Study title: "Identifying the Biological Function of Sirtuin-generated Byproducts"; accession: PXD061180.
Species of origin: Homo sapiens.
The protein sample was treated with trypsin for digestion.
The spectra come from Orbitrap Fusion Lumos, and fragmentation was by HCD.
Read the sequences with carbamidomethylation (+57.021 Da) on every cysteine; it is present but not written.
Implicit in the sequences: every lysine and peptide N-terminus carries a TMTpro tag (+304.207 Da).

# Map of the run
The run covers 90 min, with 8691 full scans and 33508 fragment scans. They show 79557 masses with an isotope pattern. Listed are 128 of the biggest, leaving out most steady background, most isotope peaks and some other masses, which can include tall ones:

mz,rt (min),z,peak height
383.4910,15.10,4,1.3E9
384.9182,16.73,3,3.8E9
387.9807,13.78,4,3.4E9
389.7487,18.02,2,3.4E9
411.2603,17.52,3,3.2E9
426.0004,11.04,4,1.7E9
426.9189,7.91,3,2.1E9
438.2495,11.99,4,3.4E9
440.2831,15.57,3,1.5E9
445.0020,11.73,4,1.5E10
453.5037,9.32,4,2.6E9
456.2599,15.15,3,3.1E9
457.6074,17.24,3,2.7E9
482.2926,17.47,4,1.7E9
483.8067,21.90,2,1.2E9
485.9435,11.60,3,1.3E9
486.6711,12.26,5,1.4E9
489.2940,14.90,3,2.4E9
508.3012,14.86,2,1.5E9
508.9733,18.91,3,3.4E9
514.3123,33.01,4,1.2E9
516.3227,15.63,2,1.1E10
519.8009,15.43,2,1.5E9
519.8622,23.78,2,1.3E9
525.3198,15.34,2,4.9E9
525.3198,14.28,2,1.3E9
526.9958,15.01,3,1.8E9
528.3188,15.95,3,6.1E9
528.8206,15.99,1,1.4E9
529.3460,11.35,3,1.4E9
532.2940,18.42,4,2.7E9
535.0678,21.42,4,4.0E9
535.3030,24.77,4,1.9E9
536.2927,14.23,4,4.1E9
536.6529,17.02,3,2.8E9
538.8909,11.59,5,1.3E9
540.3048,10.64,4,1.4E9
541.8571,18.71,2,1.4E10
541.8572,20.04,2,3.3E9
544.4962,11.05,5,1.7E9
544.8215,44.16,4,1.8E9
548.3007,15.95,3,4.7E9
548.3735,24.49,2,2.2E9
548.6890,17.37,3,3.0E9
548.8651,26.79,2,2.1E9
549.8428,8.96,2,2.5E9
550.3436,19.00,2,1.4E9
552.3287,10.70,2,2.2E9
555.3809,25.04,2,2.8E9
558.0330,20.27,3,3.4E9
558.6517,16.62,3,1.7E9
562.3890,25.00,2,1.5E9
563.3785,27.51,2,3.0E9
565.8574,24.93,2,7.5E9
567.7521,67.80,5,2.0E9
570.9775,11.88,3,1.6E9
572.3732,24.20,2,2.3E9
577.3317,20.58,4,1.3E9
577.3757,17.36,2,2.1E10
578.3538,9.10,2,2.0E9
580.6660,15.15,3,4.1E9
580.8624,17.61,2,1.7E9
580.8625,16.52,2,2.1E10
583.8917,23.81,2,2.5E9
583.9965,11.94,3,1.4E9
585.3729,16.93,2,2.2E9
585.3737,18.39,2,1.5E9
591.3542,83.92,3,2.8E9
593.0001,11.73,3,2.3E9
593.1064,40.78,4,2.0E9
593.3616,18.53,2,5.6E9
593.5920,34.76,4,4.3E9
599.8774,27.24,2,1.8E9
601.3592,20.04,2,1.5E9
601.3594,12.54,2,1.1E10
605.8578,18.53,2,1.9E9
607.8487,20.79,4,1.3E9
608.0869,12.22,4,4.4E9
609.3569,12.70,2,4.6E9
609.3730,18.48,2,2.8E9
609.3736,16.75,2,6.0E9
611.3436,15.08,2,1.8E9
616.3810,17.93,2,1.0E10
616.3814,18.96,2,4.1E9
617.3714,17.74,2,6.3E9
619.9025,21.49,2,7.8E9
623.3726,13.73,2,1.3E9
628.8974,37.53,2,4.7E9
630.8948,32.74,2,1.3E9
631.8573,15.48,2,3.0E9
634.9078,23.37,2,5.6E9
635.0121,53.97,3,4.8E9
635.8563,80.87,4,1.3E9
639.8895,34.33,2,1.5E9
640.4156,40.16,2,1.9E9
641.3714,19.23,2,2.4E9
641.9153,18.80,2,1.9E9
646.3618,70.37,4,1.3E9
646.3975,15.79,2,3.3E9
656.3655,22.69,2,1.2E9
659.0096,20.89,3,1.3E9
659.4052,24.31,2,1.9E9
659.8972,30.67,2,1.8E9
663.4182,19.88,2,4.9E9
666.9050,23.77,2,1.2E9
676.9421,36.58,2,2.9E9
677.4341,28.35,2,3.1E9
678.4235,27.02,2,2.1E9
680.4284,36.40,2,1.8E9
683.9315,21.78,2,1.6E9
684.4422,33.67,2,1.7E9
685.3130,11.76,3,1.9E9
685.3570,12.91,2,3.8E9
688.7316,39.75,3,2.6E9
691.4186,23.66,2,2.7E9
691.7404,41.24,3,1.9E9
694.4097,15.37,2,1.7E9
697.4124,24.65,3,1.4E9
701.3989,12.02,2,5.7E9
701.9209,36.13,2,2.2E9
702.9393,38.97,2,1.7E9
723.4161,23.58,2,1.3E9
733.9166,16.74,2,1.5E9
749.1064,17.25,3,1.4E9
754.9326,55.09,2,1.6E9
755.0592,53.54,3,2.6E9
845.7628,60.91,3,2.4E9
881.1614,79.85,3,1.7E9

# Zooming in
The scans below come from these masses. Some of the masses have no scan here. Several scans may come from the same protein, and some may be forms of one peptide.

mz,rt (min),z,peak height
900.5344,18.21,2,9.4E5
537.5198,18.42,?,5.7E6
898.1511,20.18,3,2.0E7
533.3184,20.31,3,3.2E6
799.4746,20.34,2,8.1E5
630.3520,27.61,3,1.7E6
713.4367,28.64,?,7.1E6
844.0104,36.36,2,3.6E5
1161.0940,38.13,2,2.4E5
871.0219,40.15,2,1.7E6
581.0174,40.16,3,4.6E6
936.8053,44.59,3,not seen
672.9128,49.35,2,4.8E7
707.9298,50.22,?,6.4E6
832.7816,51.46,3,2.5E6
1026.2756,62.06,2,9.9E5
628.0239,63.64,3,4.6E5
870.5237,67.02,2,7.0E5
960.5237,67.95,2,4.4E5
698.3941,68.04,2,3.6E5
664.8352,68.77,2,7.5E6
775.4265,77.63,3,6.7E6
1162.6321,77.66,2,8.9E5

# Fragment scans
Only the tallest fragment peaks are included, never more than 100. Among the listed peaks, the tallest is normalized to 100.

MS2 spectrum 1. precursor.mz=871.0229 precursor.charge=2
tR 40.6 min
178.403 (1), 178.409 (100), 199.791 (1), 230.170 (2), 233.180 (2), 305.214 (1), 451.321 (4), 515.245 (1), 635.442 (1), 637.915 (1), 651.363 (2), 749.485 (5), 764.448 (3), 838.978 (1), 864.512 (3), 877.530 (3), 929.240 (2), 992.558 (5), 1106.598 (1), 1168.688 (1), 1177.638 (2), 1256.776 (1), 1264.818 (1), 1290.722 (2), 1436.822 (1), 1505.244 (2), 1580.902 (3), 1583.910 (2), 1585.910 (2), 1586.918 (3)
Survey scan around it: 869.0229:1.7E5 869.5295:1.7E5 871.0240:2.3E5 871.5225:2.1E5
Fragment assignments:
mz,ion
451.321,y1 +K
635.442,y3 +AI
749.485,y4 +N
864.512,y5 +N[Deamidated]
651.363,b4
764.448,b5 +L
877.530,b6 +L
992.558,b7 +N[Deamidated]
1106.598,b8 +N
1177.638,b9 +A
1290.722,b10 +I
305.214,cleaved tag
Candidate: STGTLLN[Deamidated]NAIK
Chance of being right: 99%

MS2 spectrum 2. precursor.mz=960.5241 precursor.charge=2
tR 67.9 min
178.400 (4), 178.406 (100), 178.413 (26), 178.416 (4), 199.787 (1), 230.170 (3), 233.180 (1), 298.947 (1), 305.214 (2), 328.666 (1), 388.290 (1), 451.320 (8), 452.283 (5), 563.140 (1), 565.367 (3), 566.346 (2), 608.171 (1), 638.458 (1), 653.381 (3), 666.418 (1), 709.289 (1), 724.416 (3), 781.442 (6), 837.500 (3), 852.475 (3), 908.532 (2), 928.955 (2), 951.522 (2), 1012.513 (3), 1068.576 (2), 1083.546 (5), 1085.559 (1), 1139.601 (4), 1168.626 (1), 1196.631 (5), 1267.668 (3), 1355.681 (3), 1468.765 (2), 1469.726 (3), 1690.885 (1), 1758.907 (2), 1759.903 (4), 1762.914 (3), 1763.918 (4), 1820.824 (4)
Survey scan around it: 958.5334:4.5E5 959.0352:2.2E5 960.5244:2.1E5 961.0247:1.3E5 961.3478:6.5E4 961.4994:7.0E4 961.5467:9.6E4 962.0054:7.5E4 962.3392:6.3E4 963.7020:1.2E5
Fragment assignments:
mz,ion
451.320,y1 +K
566.346,y2 +D
653.381,y3 +S
724.416,y4 +A
837.500,y5 +L
908.532,y6 +A
1068.576,y7 +C
1139.601,y8 +A
1355.681,y10 +TD
1468.765,y11 +L
452.283,b1 +F
565.367,b2 +L
666.418,b3 +T
781.442,b4 +D
852.475,b5 +A
1012.513,b6 +C
1083.546,b7 +A
1196.631,b8 +L
1267.668,b9 +A
1469.726,b11 +SD
951.522,precursor-H2O++
305.214,cleaved tag
Candidate: FLTDACALASDK
Chance of being right: 99%

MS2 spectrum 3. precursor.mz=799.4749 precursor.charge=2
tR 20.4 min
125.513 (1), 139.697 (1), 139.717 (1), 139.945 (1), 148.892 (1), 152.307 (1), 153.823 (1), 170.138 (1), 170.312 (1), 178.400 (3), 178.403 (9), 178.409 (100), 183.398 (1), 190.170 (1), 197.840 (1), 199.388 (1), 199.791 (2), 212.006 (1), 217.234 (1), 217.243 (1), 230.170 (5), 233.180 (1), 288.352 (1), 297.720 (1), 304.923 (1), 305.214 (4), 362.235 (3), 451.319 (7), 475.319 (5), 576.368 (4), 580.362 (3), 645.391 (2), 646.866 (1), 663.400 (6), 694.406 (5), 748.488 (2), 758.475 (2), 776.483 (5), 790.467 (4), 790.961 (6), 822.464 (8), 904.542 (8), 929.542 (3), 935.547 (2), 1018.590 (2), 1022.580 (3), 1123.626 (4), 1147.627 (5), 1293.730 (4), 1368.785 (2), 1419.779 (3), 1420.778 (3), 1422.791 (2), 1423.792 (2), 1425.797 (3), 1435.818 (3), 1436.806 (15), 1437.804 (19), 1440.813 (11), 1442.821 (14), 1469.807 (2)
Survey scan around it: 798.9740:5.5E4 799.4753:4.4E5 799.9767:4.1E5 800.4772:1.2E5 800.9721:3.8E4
Fragment assignments:
mz,ion
451.319,y1 +K
580.362,y2 +E
694.406,y3 +N
822.464,y4 +Q
935.547,y5 +I
1022.580,y6 +S
1123.626,y7 +T
362.235,b1 +G
475.319,b2 +L
576.368,b3 +T
663.400,b4 +S
776.483,b5 +I
904.542,b6 +Q
1018.590,b7 +N
1147.627,b8 +E
645.391,b4-H2O
758.475,b5-H2O
748.488,a5
790.467,precursor-H2O++
790.961,precursor-NH3++
305.214,cleaved tag
Candidate: GLTSIQNEK
Chance of being right: 99%

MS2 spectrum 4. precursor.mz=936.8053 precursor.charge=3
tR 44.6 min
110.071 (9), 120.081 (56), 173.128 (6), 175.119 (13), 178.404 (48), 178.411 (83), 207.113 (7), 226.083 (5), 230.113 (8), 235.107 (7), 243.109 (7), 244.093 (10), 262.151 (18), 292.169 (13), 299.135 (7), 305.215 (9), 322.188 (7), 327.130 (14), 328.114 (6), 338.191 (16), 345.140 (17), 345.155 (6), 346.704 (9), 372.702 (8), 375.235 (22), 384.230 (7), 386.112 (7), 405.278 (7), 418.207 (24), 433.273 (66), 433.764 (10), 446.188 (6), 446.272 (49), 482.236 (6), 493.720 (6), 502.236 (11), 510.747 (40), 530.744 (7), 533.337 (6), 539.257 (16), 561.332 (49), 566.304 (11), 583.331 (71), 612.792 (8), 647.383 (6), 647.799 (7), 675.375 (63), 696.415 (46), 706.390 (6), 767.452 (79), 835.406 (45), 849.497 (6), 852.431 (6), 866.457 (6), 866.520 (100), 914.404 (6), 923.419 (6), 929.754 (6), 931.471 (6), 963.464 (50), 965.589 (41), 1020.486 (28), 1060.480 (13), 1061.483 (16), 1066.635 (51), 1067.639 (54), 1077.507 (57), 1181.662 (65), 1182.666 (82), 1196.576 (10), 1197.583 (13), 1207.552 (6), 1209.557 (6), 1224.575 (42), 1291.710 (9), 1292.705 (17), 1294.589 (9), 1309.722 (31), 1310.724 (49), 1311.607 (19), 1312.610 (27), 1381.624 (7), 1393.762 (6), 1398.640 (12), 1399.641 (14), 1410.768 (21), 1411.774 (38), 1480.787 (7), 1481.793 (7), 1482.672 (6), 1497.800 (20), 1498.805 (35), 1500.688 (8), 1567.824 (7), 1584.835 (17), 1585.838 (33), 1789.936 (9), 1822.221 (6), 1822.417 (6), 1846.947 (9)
Fragment assignments:
mz,ion
175.119,y1 +R
262.151,y2 +S
375.235,y3 +L
446.272,y4 +A
583.331,y5 +H
292.169,y5++
696.415,y6 +L
767.452,y7 +A
384.230,y7++
866.520,y8 +V
433.764,y8++
965.589,y9 +V
1066.635,y10 +T
1181.662,y11 +D
1309.722,y12 +Q
1410.768,y13 +T
1497.800,y14 +S
1584.835,y15 +S
866.457,y16++ +F
433.273,b1 +Q
561.332,b2 +Q
675.375,b3 +N
835.406,b4 +C
963.464,b5 +Q
1020.486,b6 +G
1077.507,b7 +G
1224.575,b8 +F
1311.607,b9 +S
1398.640,b10 +S
566.304,y5-NH3
849.497,y8-NH3
1291.710,y12-H2O
1292.705,y12-NH3
1480.787,y14-NH3
1060.480,b7-NH3
1207.552,b8-NH3
1294.589,b9-NH3
1381.624,b10-NH3
1482.672,b11-NH3
405.278,a1
533.337,a2
647.383,a3
1196.576,a8
207.113,int. FS-CO
230.113,int. TQ
235.107,int. FS
243.109,int. QN
244.093,int. QD
322.188,int. ALH
327.130,int. TQD-H2O
345.140,int. TQD
446.188,int. TQDT
110.071,imm(H)
120.081,imm(F)
305.215,cleaved tag
1061.483,b7-NH3 M+1
1067.639,y10 M+1
1182.666,y11 M+1
1197.583,a8 M+1
1310.724,y12 M+1
1312.610,b9 M+1
1399.641,b10 M+1
1481.793,y14-NH3 M+1
1498.805,y14 M+1
Candidate: QQNCQGGFSSTQDTVVALHALSR
Chance of being right: 99%

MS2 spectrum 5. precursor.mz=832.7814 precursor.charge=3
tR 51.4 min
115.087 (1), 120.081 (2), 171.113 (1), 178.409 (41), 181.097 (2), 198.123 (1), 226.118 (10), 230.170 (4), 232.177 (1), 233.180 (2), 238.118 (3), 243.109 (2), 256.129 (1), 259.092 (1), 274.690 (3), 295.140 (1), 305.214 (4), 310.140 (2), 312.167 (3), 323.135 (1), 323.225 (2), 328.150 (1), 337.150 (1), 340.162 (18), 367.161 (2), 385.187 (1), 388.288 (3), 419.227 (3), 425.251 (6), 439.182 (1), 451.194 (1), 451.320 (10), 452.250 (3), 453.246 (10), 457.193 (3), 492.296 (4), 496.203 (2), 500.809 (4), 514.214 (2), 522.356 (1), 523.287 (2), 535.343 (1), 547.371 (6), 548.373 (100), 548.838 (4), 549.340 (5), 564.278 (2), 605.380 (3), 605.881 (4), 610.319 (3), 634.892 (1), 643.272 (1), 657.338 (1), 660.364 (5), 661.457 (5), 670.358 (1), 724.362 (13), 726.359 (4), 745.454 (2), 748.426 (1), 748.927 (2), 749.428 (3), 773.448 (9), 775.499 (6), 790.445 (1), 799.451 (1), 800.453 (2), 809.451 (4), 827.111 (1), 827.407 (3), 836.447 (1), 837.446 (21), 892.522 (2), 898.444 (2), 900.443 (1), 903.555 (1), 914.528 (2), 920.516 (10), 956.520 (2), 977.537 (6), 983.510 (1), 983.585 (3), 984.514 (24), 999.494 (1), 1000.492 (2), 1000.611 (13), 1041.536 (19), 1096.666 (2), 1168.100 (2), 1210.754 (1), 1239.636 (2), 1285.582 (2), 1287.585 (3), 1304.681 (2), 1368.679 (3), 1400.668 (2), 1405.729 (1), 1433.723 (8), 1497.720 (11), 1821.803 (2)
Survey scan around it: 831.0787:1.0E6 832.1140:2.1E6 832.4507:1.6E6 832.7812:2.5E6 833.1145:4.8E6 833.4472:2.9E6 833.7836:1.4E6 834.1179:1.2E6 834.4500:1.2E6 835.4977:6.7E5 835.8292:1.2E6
Fragment assignments: -
Candidate: no confident match

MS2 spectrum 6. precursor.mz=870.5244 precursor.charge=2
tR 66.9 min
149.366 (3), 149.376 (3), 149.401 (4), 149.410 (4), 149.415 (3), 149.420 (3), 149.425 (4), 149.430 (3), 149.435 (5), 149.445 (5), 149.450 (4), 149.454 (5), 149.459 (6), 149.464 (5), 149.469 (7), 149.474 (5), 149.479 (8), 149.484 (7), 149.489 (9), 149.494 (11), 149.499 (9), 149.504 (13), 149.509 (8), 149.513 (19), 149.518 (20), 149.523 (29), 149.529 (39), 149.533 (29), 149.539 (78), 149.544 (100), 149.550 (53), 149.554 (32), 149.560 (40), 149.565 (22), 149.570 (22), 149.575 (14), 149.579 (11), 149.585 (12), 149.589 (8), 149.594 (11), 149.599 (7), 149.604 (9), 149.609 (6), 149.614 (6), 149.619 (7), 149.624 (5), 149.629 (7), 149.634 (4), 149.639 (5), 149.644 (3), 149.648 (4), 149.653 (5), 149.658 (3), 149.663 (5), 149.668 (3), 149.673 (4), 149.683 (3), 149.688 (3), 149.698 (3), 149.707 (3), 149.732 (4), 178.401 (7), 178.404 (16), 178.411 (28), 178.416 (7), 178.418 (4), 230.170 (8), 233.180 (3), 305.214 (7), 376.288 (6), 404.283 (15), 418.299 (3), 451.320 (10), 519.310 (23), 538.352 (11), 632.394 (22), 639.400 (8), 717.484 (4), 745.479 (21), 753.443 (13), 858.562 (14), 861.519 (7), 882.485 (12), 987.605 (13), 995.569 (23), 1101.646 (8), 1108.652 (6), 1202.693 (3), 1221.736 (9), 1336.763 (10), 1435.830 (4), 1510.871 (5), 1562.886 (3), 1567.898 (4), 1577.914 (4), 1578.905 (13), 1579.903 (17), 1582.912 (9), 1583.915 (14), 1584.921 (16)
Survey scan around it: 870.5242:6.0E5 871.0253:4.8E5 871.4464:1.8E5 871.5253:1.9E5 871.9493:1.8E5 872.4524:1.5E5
Fragment assignments:
mz,ion
451.320,y1 +K
538.352,y2 +S
639.400,y3 +T
753.443,y4 +N
882.485,y5 +E
995.569,y6 +L
1108.652,y7 +I
1221.736,y8 +L
1336.763,y9 +D
404.283,b1 +V
519.310,b2 +D
632.394,b3 +L
745.479,b4 +I
858.562,b5 +L
987.605,b6 +E
1101.646,b7 +N
1202.693,b8 +T
376.288,a1
717.484,a4
861.519,precursor-H2O++
305.214,cleaved tag
Candidate: VDLILENTSK
Chance of being right: 99%

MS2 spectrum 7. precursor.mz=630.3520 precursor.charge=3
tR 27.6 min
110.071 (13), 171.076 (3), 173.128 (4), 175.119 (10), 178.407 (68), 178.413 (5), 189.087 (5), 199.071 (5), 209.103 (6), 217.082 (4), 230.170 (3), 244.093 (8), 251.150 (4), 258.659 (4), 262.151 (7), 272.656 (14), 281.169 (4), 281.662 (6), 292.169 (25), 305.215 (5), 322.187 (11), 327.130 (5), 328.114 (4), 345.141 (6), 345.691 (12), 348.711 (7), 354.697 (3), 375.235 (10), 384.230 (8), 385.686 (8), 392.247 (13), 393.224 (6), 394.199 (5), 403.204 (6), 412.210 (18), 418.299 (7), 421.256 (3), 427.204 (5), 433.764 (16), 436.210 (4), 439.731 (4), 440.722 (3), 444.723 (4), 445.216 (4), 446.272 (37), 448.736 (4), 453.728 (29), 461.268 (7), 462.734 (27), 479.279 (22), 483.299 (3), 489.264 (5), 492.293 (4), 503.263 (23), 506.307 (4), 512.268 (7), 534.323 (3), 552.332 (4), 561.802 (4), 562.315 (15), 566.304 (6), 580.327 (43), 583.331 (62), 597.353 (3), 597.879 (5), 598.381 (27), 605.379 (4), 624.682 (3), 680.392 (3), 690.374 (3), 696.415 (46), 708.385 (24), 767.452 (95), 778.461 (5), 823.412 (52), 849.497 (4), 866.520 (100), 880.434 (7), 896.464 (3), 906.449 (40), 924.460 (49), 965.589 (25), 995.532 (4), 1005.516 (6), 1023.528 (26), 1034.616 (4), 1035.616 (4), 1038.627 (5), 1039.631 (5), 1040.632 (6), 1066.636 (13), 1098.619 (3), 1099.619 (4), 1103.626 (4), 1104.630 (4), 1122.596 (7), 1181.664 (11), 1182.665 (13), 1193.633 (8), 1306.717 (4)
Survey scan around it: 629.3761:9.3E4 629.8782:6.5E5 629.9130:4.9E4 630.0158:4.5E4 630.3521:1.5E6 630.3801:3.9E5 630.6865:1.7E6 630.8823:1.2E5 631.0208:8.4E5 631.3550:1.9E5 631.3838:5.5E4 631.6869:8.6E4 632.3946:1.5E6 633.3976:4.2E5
Against scan 4, this peptide measures about 919.36 Da lighter. Shared peaks include that scan's y6, y7, y7++, y8, y8++, y9, y10 and y11. Moved by the same mass: scan 4's b9 to 392.247 (b1 here), b10 to 479.279 (b2 here).
Fragment assignments:
mz,ion
175.119,y1 +R
262.151,y2 +S
375.235,y3 +L
446.272,y4 +A
583.331,y5 +H
292.169,y5++
696.415,y6 +L
348.711,y6++
767.452,y7 +A
384.230,y7++
866.520,y8 +V
433.764,y8++
965.589,y9 +V
483.299,y9++
1066.636,y10 +T
1181.664,y11 +D
392.247,b1 +S
479.279,b2 +S
580.327,b3 +T
708.385,b4 +Q
823.412,b5 +D
924.460,b6 +T
1023.528,b7 +V
1122.596,b8 +V
1193.633,b9 +A
1306.717,b10 +L
566.304,y5-NH3
849.497,y8-NH3
461.268,b2-H2O
562.315,b3-H2O
690.374,b4-H2O
906.449,b6-H2O
1005.516,b7-H2O
552.332,a3
680.392,a4
896.464,a6
995.532,a7
624.682,precursor-NH3+++
171.076,int. ST-H2O
189.087,int. ST
199.071,int. DT-H2O
209.103,int. HA
217.082,int. DT
244.093,int. QD
251.150,int. LH
322.187,int. ALH
327.130,int. TQD-H2O
345.141,int. TQD
393.224,int. ALHA
421.256,int. VALH
110.071,imm(H)
305.215,cleaved tag
1182.665,y11 M+1
Candidate: SSTQDTVVALHALSR
Chance of being right: 99%

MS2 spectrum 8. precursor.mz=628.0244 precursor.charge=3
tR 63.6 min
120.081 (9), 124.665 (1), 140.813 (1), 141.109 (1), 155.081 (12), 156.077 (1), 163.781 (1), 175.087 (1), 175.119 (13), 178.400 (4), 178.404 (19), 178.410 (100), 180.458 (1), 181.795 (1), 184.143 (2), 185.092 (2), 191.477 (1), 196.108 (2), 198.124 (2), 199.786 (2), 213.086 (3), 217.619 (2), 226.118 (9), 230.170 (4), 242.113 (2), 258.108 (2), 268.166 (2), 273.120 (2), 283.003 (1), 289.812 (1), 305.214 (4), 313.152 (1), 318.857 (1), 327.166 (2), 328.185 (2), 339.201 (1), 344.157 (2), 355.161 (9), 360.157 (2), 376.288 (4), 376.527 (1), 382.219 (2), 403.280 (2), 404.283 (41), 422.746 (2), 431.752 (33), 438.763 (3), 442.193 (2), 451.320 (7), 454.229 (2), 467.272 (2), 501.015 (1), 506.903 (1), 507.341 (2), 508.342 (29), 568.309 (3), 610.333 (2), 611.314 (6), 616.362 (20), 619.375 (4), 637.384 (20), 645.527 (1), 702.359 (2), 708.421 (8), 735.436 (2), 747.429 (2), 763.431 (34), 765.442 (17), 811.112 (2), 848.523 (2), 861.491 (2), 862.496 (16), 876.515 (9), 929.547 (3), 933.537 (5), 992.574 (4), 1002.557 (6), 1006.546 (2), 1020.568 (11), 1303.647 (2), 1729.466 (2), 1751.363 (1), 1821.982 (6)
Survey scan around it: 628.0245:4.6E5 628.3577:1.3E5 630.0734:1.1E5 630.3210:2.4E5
Fragment assignments:
mz,ion
451.320,y1 +K
508.342,y2 +G
637.384,y3 +E
708.421,y4 +A
765.442,y5 +G
862.496,y6 +P
431.752,y6++
1006.546,y8 +GS
404.283,b1 +V
616.362,b3 +PD
763.431,b4 +F
876.515,b5 +L
933.537,b6 +G
1020.568,b7 +S
619.375,y3-H2O
747.429,y5-H2O
422.746,y6-H2O++
1002.557,b7-H2O
376.288,a1
735.436,a4
848.523,a5
992.574,a7
155.081,int. PG
185.092,int. SP
213.086,int. PD
226.118,int. PGA
242.113,int. GSP
258.108,int. GAE
313.152,int. SPGA
355.161,int. PGAE
360.157,int. PDF
120.081,imm(F)
305.214,cleaved tag
Candidate: VPDFLGSPGAEGK
Chance of being right: 99%

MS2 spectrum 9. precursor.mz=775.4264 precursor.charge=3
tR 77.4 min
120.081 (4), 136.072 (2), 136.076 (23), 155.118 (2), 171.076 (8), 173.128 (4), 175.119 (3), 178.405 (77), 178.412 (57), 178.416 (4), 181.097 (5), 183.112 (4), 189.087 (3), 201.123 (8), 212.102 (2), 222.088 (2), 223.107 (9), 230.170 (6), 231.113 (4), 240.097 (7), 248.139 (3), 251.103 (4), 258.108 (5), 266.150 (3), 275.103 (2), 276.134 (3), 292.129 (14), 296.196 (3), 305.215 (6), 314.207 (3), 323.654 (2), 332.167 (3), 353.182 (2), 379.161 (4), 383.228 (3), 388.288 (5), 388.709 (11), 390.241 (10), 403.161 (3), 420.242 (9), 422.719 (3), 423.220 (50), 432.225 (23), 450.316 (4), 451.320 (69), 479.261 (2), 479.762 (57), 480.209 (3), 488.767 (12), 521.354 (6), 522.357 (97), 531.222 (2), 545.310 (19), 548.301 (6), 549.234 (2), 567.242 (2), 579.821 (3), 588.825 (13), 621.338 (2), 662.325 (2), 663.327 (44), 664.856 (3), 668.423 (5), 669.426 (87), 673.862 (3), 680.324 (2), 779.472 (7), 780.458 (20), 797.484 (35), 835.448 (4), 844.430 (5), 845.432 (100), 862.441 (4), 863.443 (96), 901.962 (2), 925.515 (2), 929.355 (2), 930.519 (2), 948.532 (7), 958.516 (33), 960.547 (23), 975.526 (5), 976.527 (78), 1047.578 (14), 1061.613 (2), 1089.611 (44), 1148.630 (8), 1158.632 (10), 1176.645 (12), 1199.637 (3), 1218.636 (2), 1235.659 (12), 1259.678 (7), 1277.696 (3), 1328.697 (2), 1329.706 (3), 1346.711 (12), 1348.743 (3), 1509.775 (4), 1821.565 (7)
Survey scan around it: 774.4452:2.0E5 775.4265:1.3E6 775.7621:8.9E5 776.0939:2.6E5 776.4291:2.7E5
Fragment assignments:
mz,ion
451.320,y1 +K
522.357,y2 +A
669.426,y3 +F
797.484,y4 +Q
960.547,y5 +Y
1047.578,y6 +S
1148.630,y7 +T
1235.659,y8 +S
1348.743,y9 +L
420.242,b1 +D
548.301,b2 +Q
663.327,b3 +D
863.443,b5 +LS
976.527,b6 +I
1089.611,b7 +L
1176.645,b8 +S
1277.696,b9 +T
779.472,y4-H2O
780.458,y4-NH3
1218.636,y8-NH3
845.432,b5-H2O
958.516,b6-H2O
1158.632,b8-H2O
1259.678,b9-H2O
1346.711,b10-H2O
1509.775,b11-H2O
835.448,a5
948.532,a6
1061.613,a7
171.076,int. ST-H2O
173.128,int. LS-CO
183.112,int. LS-H2O
189.087,int. ST
201.123,int. LS
223.107,int. SY-CO
248.139,int. QF-CO
251.103,int. SY
276.134,int. QF
292.129,int. YQ
296.196,int. LSI-H2O
314.207,int. LSI
379.161,int. SYQ
480.209,int. TSYQ
120.081,imm(F)
136.076,imm(Y)
305.215,cleaved tag
Candidate: DQDLSILSTSYQFAK
Chance of being right: 99%

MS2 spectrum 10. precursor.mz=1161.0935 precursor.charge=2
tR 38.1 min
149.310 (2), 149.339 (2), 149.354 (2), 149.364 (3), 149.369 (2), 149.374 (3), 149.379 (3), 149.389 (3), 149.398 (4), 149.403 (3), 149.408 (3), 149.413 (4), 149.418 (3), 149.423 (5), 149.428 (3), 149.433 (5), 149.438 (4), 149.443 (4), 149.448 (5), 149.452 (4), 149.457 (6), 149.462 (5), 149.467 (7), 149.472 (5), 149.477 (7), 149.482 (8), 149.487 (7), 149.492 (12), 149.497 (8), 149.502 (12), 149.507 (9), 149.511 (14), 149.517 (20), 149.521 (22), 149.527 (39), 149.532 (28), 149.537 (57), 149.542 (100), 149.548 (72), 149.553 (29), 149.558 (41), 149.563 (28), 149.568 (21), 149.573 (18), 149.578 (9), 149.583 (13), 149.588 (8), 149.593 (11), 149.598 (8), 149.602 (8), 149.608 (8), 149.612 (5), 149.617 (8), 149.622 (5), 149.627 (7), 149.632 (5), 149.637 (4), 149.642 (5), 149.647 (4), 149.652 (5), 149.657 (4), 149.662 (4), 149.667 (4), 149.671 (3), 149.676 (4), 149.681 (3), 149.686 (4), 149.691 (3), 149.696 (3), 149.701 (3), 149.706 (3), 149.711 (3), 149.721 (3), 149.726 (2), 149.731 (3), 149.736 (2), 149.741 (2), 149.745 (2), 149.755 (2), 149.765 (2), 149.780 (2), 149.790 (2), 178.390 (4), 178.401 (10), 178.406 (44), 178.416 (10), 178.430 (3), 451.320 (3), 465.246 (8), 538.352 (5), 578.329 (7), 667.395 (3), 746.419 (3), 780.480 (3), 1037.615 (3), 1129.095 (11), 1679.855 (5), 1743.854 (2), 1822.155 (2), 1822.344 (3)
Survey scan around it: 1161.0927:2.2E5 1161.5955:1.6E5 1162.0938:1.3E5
Fragment assignments:
mz,ion
451.320,y1 +K
538.352,y2 +S
667.395,y3 +E
780.480,y4 +I
1037.615,y7 +GSL
1743.854,y14
465.246,b1 +C
578.329,b2 +L
746.419,b4 +PA
1679.855,y14-CH4SO
1129.095,precursor-CH4SO++
Candidate: CLPASGSM[Oxidation]CGSLIESK
Chance of being right: 75%

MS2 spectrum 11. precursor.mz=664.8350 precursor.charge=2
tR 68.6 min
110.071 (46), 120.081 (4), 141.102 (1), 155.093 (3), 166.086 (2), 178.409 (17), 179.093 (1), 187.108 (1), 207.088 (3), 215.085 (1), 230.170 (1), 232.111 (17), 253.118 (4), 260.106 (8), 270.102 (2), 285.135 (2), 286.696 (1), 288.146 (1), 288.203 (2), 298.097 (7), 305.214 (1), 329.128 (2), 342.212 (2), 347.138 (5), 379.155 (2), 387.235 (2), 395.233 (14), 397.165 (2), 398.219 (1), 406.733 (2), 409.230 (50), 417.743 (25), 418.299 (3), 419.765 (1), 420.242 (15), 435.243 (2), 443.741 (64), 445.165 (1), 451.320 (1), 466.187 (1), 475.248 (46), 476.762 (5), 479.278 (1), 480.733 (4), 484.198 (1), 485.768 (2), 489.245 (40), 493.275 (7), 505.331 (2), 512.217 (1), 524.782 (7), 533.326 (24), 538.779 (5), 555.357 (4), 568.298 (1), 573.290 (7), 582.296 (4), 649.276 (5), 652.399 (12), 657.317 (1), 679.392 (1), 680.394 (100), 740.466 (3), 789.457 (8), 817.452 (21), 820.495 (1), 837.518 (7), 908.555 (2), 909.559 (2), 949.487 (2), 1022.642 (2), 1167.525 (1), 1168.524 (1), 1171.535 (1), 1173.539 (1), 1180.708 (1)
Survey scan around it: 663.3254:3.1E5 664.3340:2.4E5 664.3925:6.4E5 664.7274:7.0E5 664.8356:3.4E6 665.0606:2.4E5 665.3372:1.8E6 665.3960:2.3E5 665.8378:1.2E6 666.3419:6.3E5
Fragment assignments:
mz,ion
166.086,y1 +F
253.118,y2 +S
512.217,y4 +CV
649.276,y5 +H
420.242,b1 +D
533.326,b2 +L
680.394,b3 +F
817.452,b4 +H
409.230,b4++
489.245,b5++ +C
538.779,b6++ +V
582.296,b7++ +S
573.290,b7-H2O++
505.331,a2
652.399,a3
789.457,a4
187.108,int. VS
232.111,int. CV-CO
260.106,int. CV
270.102,int. HC-CO
285.135,int. FH
298.097,int. HC
329.128,int. CVS-H2O
347.138,int. CVS
397.165,int. HCV
398.219,int. LFH
445.165,int. FHC
484.198,int. HCVS
110.071,imm(H)
120.081,imm(F)
305.214,cleaved tag
Candidate: DLFHCVSF
Chance of being right: 98%

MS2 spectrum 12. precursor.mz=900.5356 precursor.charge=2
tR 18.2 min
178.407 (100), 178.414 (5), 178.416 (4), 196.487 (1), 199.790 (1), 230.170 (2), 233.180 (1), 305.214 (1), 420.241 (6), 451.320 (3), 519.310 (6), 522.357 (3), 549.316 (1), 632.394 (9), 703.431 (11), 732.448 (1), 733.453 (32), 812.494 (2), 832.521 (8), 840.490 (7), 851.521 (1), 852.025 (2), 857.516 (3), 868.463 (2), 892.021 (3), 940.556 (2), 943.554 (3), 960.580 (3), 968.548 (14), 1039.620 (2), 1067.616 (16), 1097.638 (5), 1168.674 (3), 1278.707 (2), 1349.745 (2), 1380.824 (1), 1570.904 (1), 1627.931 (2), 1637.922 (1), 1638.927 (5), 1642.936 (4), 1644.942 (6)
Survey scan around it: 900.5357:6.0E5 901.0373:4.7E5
Fragment assignments:
mz,ion
451.320,y1 +K
522.357,y2 +A
733.453,y4 +PN
832.521,y5 +V
960.580,y6 +Q
1097.638,y7 +H
1168.674,y8 +A
1380.824,y10 +VL
420.241,b1 +D
519.310,b2 +V
632.394,b3 +L
703.431,b4 +A
840.490,b5 +H
968.548,b6 +Q
1067.616,b7 +V
1278.707,b9 +PN
1349.745,b10 +A
943.554,y6-NH3
812.494,a5
940.556,a6
1039.620,a7
892.021,precursor-NH3++
305.214,cleaved tag
Candidate: DVLAHQVPNAK
Chance of being right: 99%

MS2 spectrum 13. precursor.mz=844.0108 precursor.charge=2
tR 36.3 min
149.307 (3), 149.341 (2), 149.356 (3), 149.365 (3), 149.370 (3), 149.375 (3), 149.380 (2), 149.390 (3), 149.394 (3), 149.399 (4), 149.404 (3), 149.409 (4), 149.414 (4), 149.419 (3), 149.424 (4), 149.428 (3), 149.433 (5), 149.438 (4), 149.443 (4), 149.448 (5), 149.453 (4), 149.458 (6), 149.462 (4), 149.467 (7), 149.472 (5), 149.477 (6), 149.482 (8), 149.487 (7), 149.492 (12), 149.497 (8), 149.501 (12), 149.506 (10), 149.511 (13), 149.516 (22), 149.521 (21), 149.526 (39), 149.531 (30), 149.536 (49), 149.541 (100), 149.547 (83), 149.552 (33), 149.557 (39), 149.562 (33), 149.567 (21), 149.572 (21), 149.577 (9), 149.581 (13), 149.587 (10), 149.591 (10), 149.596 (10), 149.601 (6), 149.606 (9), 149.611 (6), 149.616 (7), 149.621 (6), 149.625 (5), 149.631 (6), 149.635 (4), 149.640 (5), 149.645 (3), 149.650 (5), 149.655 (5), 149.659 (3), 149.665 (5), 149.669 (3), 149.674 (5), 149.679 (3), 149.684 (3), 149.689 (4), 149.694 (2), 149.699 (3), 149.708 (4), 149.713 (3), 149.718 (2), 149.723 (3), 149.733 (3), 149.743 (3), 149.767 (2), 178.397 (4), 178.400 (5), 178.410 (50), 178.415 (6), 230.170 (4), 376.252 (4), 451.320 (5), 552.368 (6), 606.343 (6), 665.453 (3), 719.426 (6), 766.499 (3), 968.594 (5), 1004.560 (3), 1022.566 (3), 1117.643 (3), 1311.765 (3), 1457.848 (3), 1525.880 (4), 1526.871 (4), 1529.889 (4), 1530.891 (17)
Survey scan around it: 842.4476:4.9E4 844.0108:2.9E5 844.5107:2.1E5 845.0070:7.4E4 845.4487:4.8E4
Fragment assignments:
mz,ion
451.320,y1 +K
552.368,y2 +T
665.453,y3 +I
766.499,y4 +T
968.594,y6 +TT
1311.765,y9 +TEI
376.252,b1 +A
606.343,b3 +TE
719.426,b4 +I
1022.566,b7 +TTT
1004.560,b7-H2O
1117.643,b8-H2O
Candidate: ATEITTTITK
Chance of being right: 85%

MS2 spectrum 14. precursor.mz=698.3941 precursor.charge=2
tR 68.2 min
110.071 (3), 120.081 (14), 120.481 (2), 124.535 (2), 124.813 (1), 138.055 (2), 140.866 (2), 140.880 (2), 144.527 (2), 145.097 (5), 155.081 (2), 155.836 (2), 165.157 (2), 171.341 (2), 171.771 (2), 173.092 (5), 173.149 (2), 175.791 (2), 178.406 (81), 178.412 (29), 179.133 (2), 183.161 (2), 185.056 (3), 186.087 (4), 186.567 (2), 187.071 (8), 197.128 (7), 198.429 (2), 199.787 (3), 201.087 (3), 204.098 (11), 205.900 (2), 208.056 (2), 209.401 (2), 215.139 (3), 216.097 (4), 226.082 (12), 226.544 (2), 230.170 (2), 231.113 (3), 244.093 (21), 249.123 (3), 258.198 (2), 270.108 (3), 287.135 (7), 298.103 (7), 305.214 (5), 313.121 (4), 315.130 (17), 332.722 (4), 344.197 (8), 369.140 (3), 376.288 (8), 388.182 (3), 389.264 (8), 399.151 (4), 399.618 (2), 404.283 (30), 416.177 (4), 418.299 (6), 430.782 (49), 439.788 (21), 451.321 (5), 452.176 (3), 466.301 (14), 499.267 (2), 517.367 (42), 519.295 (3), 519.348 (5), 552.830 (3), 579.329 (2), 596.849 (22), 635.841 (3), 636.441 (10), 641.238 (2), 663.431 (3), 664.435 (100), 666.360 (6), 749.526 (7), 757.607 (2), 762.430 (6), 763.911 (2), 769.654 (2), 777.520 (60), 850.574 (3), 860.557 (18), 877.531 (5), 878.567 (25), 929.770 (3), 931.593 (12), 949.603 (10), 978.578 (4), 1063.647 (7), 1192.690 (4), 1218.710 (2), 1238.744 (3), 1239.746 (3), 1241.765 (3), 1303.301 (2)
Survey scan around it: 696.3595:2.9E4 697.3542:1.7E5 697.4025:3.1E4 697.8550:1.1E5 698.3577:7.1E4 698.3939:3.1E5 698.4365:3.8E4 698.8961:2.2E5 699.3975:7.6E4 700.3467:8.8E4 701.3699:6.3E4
Fragment assignments:
mz,ion
204.098,y2 +AN
404.283,b1 +V
517.367,b2 +I
664.435,b3 +F
777.520,b4 +I
878.567,b5 +T
949.603,b6 +A
1063.647,b7 +N
1192.690,b8 +E
186.087,y2-H2O
187.071,y2-NH3
315.130,y3-H2O
860.557,b5-H2O
931.593,b6-H2O
376.288,a1
636.441,a3
749.526,a4
850.574,a5
145.097,int. TA-CO
155.081,int. TA-H2O
173.092,int. TA
197.128,int. IT-H2O
201.087,int. EA
215.139,int. IT
216.097,int. NE-CO
226.082,int. NE-H2O
244.093,int. NE
287.135,int. TAN
416.177,int. TANE
120.081,imm(F)
305.214,cleaved tag
Candidate: VIFITANEAN
Chance of being right: 99%

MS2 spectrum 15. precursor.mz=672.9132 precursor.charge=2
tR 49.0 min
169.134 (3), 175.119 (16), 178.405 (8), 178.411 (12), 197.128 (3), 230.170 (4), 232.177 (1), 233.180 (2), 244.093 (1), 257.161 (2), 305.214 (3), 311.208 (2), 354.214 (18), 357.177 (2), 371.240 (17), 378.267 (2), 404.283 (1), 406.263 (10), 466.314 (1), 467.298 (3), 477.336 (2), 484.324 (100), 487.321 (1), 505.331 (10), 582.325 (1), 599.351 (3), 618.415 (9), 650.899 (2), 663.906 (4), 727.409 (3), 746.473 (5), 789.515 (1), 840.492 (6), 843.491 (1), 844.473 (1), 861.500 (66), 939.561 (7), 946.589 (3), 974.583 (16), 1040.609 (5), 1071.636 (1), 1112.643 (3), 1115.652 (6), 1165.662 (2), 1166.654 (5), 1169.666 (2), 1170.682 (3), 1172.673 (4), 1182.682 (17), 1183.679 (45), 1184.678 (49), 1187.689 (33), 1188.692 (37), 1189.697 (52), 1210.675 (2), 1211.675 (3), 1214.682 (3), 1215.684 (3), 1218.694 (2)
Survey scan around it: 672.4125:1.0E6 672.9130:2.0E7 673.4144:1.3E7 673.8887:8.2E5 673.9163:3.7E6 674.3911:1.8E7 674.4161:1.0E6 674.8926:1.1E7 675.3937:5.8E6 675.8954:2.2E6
Fragment assignments:
mz,ion
175.119,y1 +R
371.240,y3 +PV
484.324,y4 +I
599.351,y5 +D
727.409,y6 +Q
840.492,y7 +L
939.561,y8 +V
406.263,b1 +T
505.331,b2 +V
618.415,b3 +L
746.473,b4 +Q
861.500,b5 +D
974.583,b6 +I
1071.636,b7 +P
257.161,y2-NH3
354.214,y3-NH3
466.314,y4-H2O
467.298,y4-NH3
582.325,y5-NH3
487.321,b2-H2O
843.491,b5-H2O
844.473,b5-NH3
378.267,a1
477.336,a2
946.589,a6
663.906,precursor-H2O++
169.134,int. PV-CO
197.128,int. PV
244.093,int. QD
357.177,int. LQD
305.214,cleaved tag
Candidate: TVLQDIPVR
Chance of being right: 99%

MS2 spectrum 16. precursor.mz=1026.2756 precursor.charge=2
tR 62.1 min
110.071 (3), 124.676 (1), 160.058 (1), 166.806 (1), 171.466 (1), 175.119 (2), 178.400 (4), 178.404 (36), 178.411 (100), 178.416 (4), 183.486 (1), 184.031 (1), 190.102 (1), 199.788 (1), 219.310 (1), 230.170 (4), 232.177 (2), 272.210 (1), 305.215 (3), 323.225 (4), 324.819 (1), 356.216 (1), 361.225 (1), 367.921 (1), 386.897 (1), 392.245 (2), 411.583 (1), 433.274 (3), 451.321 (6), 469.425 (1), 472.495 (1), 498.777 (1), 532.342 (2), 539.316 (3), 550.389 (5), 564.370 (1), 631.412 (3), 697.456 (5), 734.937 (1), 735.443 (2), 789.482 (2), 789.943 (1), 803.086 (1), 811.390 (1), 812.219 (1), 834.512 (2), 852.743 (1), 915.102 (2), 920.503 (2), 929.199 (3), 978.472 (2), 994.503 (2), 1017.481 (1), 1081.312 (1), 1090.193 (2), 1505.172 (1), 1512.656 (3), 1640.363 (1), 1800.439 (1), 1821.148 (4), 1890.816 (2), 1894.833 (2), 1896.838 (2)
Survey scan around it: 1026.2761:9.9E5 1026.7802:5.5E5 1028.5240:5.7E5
Fragment assignments: -
Candidate: no confident match

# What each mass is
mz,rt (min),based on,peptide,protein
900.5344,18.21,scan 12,DVLAHQVPNAK,NOP53
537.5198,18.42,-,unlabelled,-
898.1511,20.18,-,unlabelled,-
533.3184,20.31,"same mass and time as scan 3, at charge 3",GLTSIQNEK,ZFYVE16
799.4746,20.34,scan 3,GLTSIQNEK,ZFYVE16
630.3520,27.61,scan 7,SSTQDTVVALHALSR,"A2M of Bos taurus, a contaminant"
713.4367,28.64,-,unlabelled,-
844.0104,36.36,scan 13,ATEITTTITK,"A2M of Bos taurus, a contaminant"
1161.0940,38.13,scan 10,CLPASGSM[Oxidation]CGSLIESK (uncertain),"ZFYVE16, if the peptide is right"
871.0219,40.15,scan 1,STGTLLN[Deamidated]NAIK,"A2M of Bos taurus, a contaminant"
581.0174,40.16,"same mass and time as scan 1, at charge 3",STGTLLN[Deamidated]NAIK,"A2M of Bos taurus, a contaminant"
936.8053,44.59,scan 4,QQNCQGGFSSTQDTVVALHALSR,"A2M of Bos taurus, a contaminant"
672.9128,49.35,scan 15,TVLQDIPVR,"A2M of Bos taurus, a contaminant"
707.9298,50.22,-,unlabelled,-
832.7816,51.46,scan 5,unlabelled,-
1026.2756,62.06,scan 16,unlabelled,-
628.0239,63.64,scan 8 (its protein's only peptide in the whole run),VPDFLGSPGAEGK,IFT140 (rests on one peptide)
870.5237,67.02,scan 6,VDLILENTSK,NOP53
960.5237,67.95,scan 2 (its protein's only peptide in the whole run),FLTDACALASDK,TLNRD1 (rests on one peptide)
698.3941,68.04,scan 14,VIFITANEAN,"A2M of Bos taurus, a contaminant"
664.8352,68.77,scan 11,DLFHCVSF,"A2M of Bos taurus, a contaminant"
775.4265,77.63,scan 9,DQDLSILSTSYQFAK,ZFYVE16
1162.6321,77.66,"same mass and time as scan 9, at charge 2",DQDLSILSTSYQFAK,ZFYVE16

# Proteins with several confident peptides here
- Scans 1, 4, 7, 11, 13, 14 and 15: 7 peptides of Alpha-2-macroglobulin (A2M, Q7SIH1, Bos taurus), a common contaminant. These scans cover residues 82-89, 340-349, 383-392, 1119-1129, 1278-1300 and 1468-1476 of its 1510 residues.
- Scans 3 and 9: 2 peptides of Zinc finger FYVE domain-containing protein 16 (ZFYVE16, Q7Z3T8). These scans cover residues 87-95 and 1438-1452 of its 1539 residues. Scan 10 may belong here too.
- Scans 6 and 12: 2 peptides of Ribosome biogenesis protein NOP53 (NOP53, Q9NZM5). These scans cover residues 118-127 and 133-143 of its 478 residues.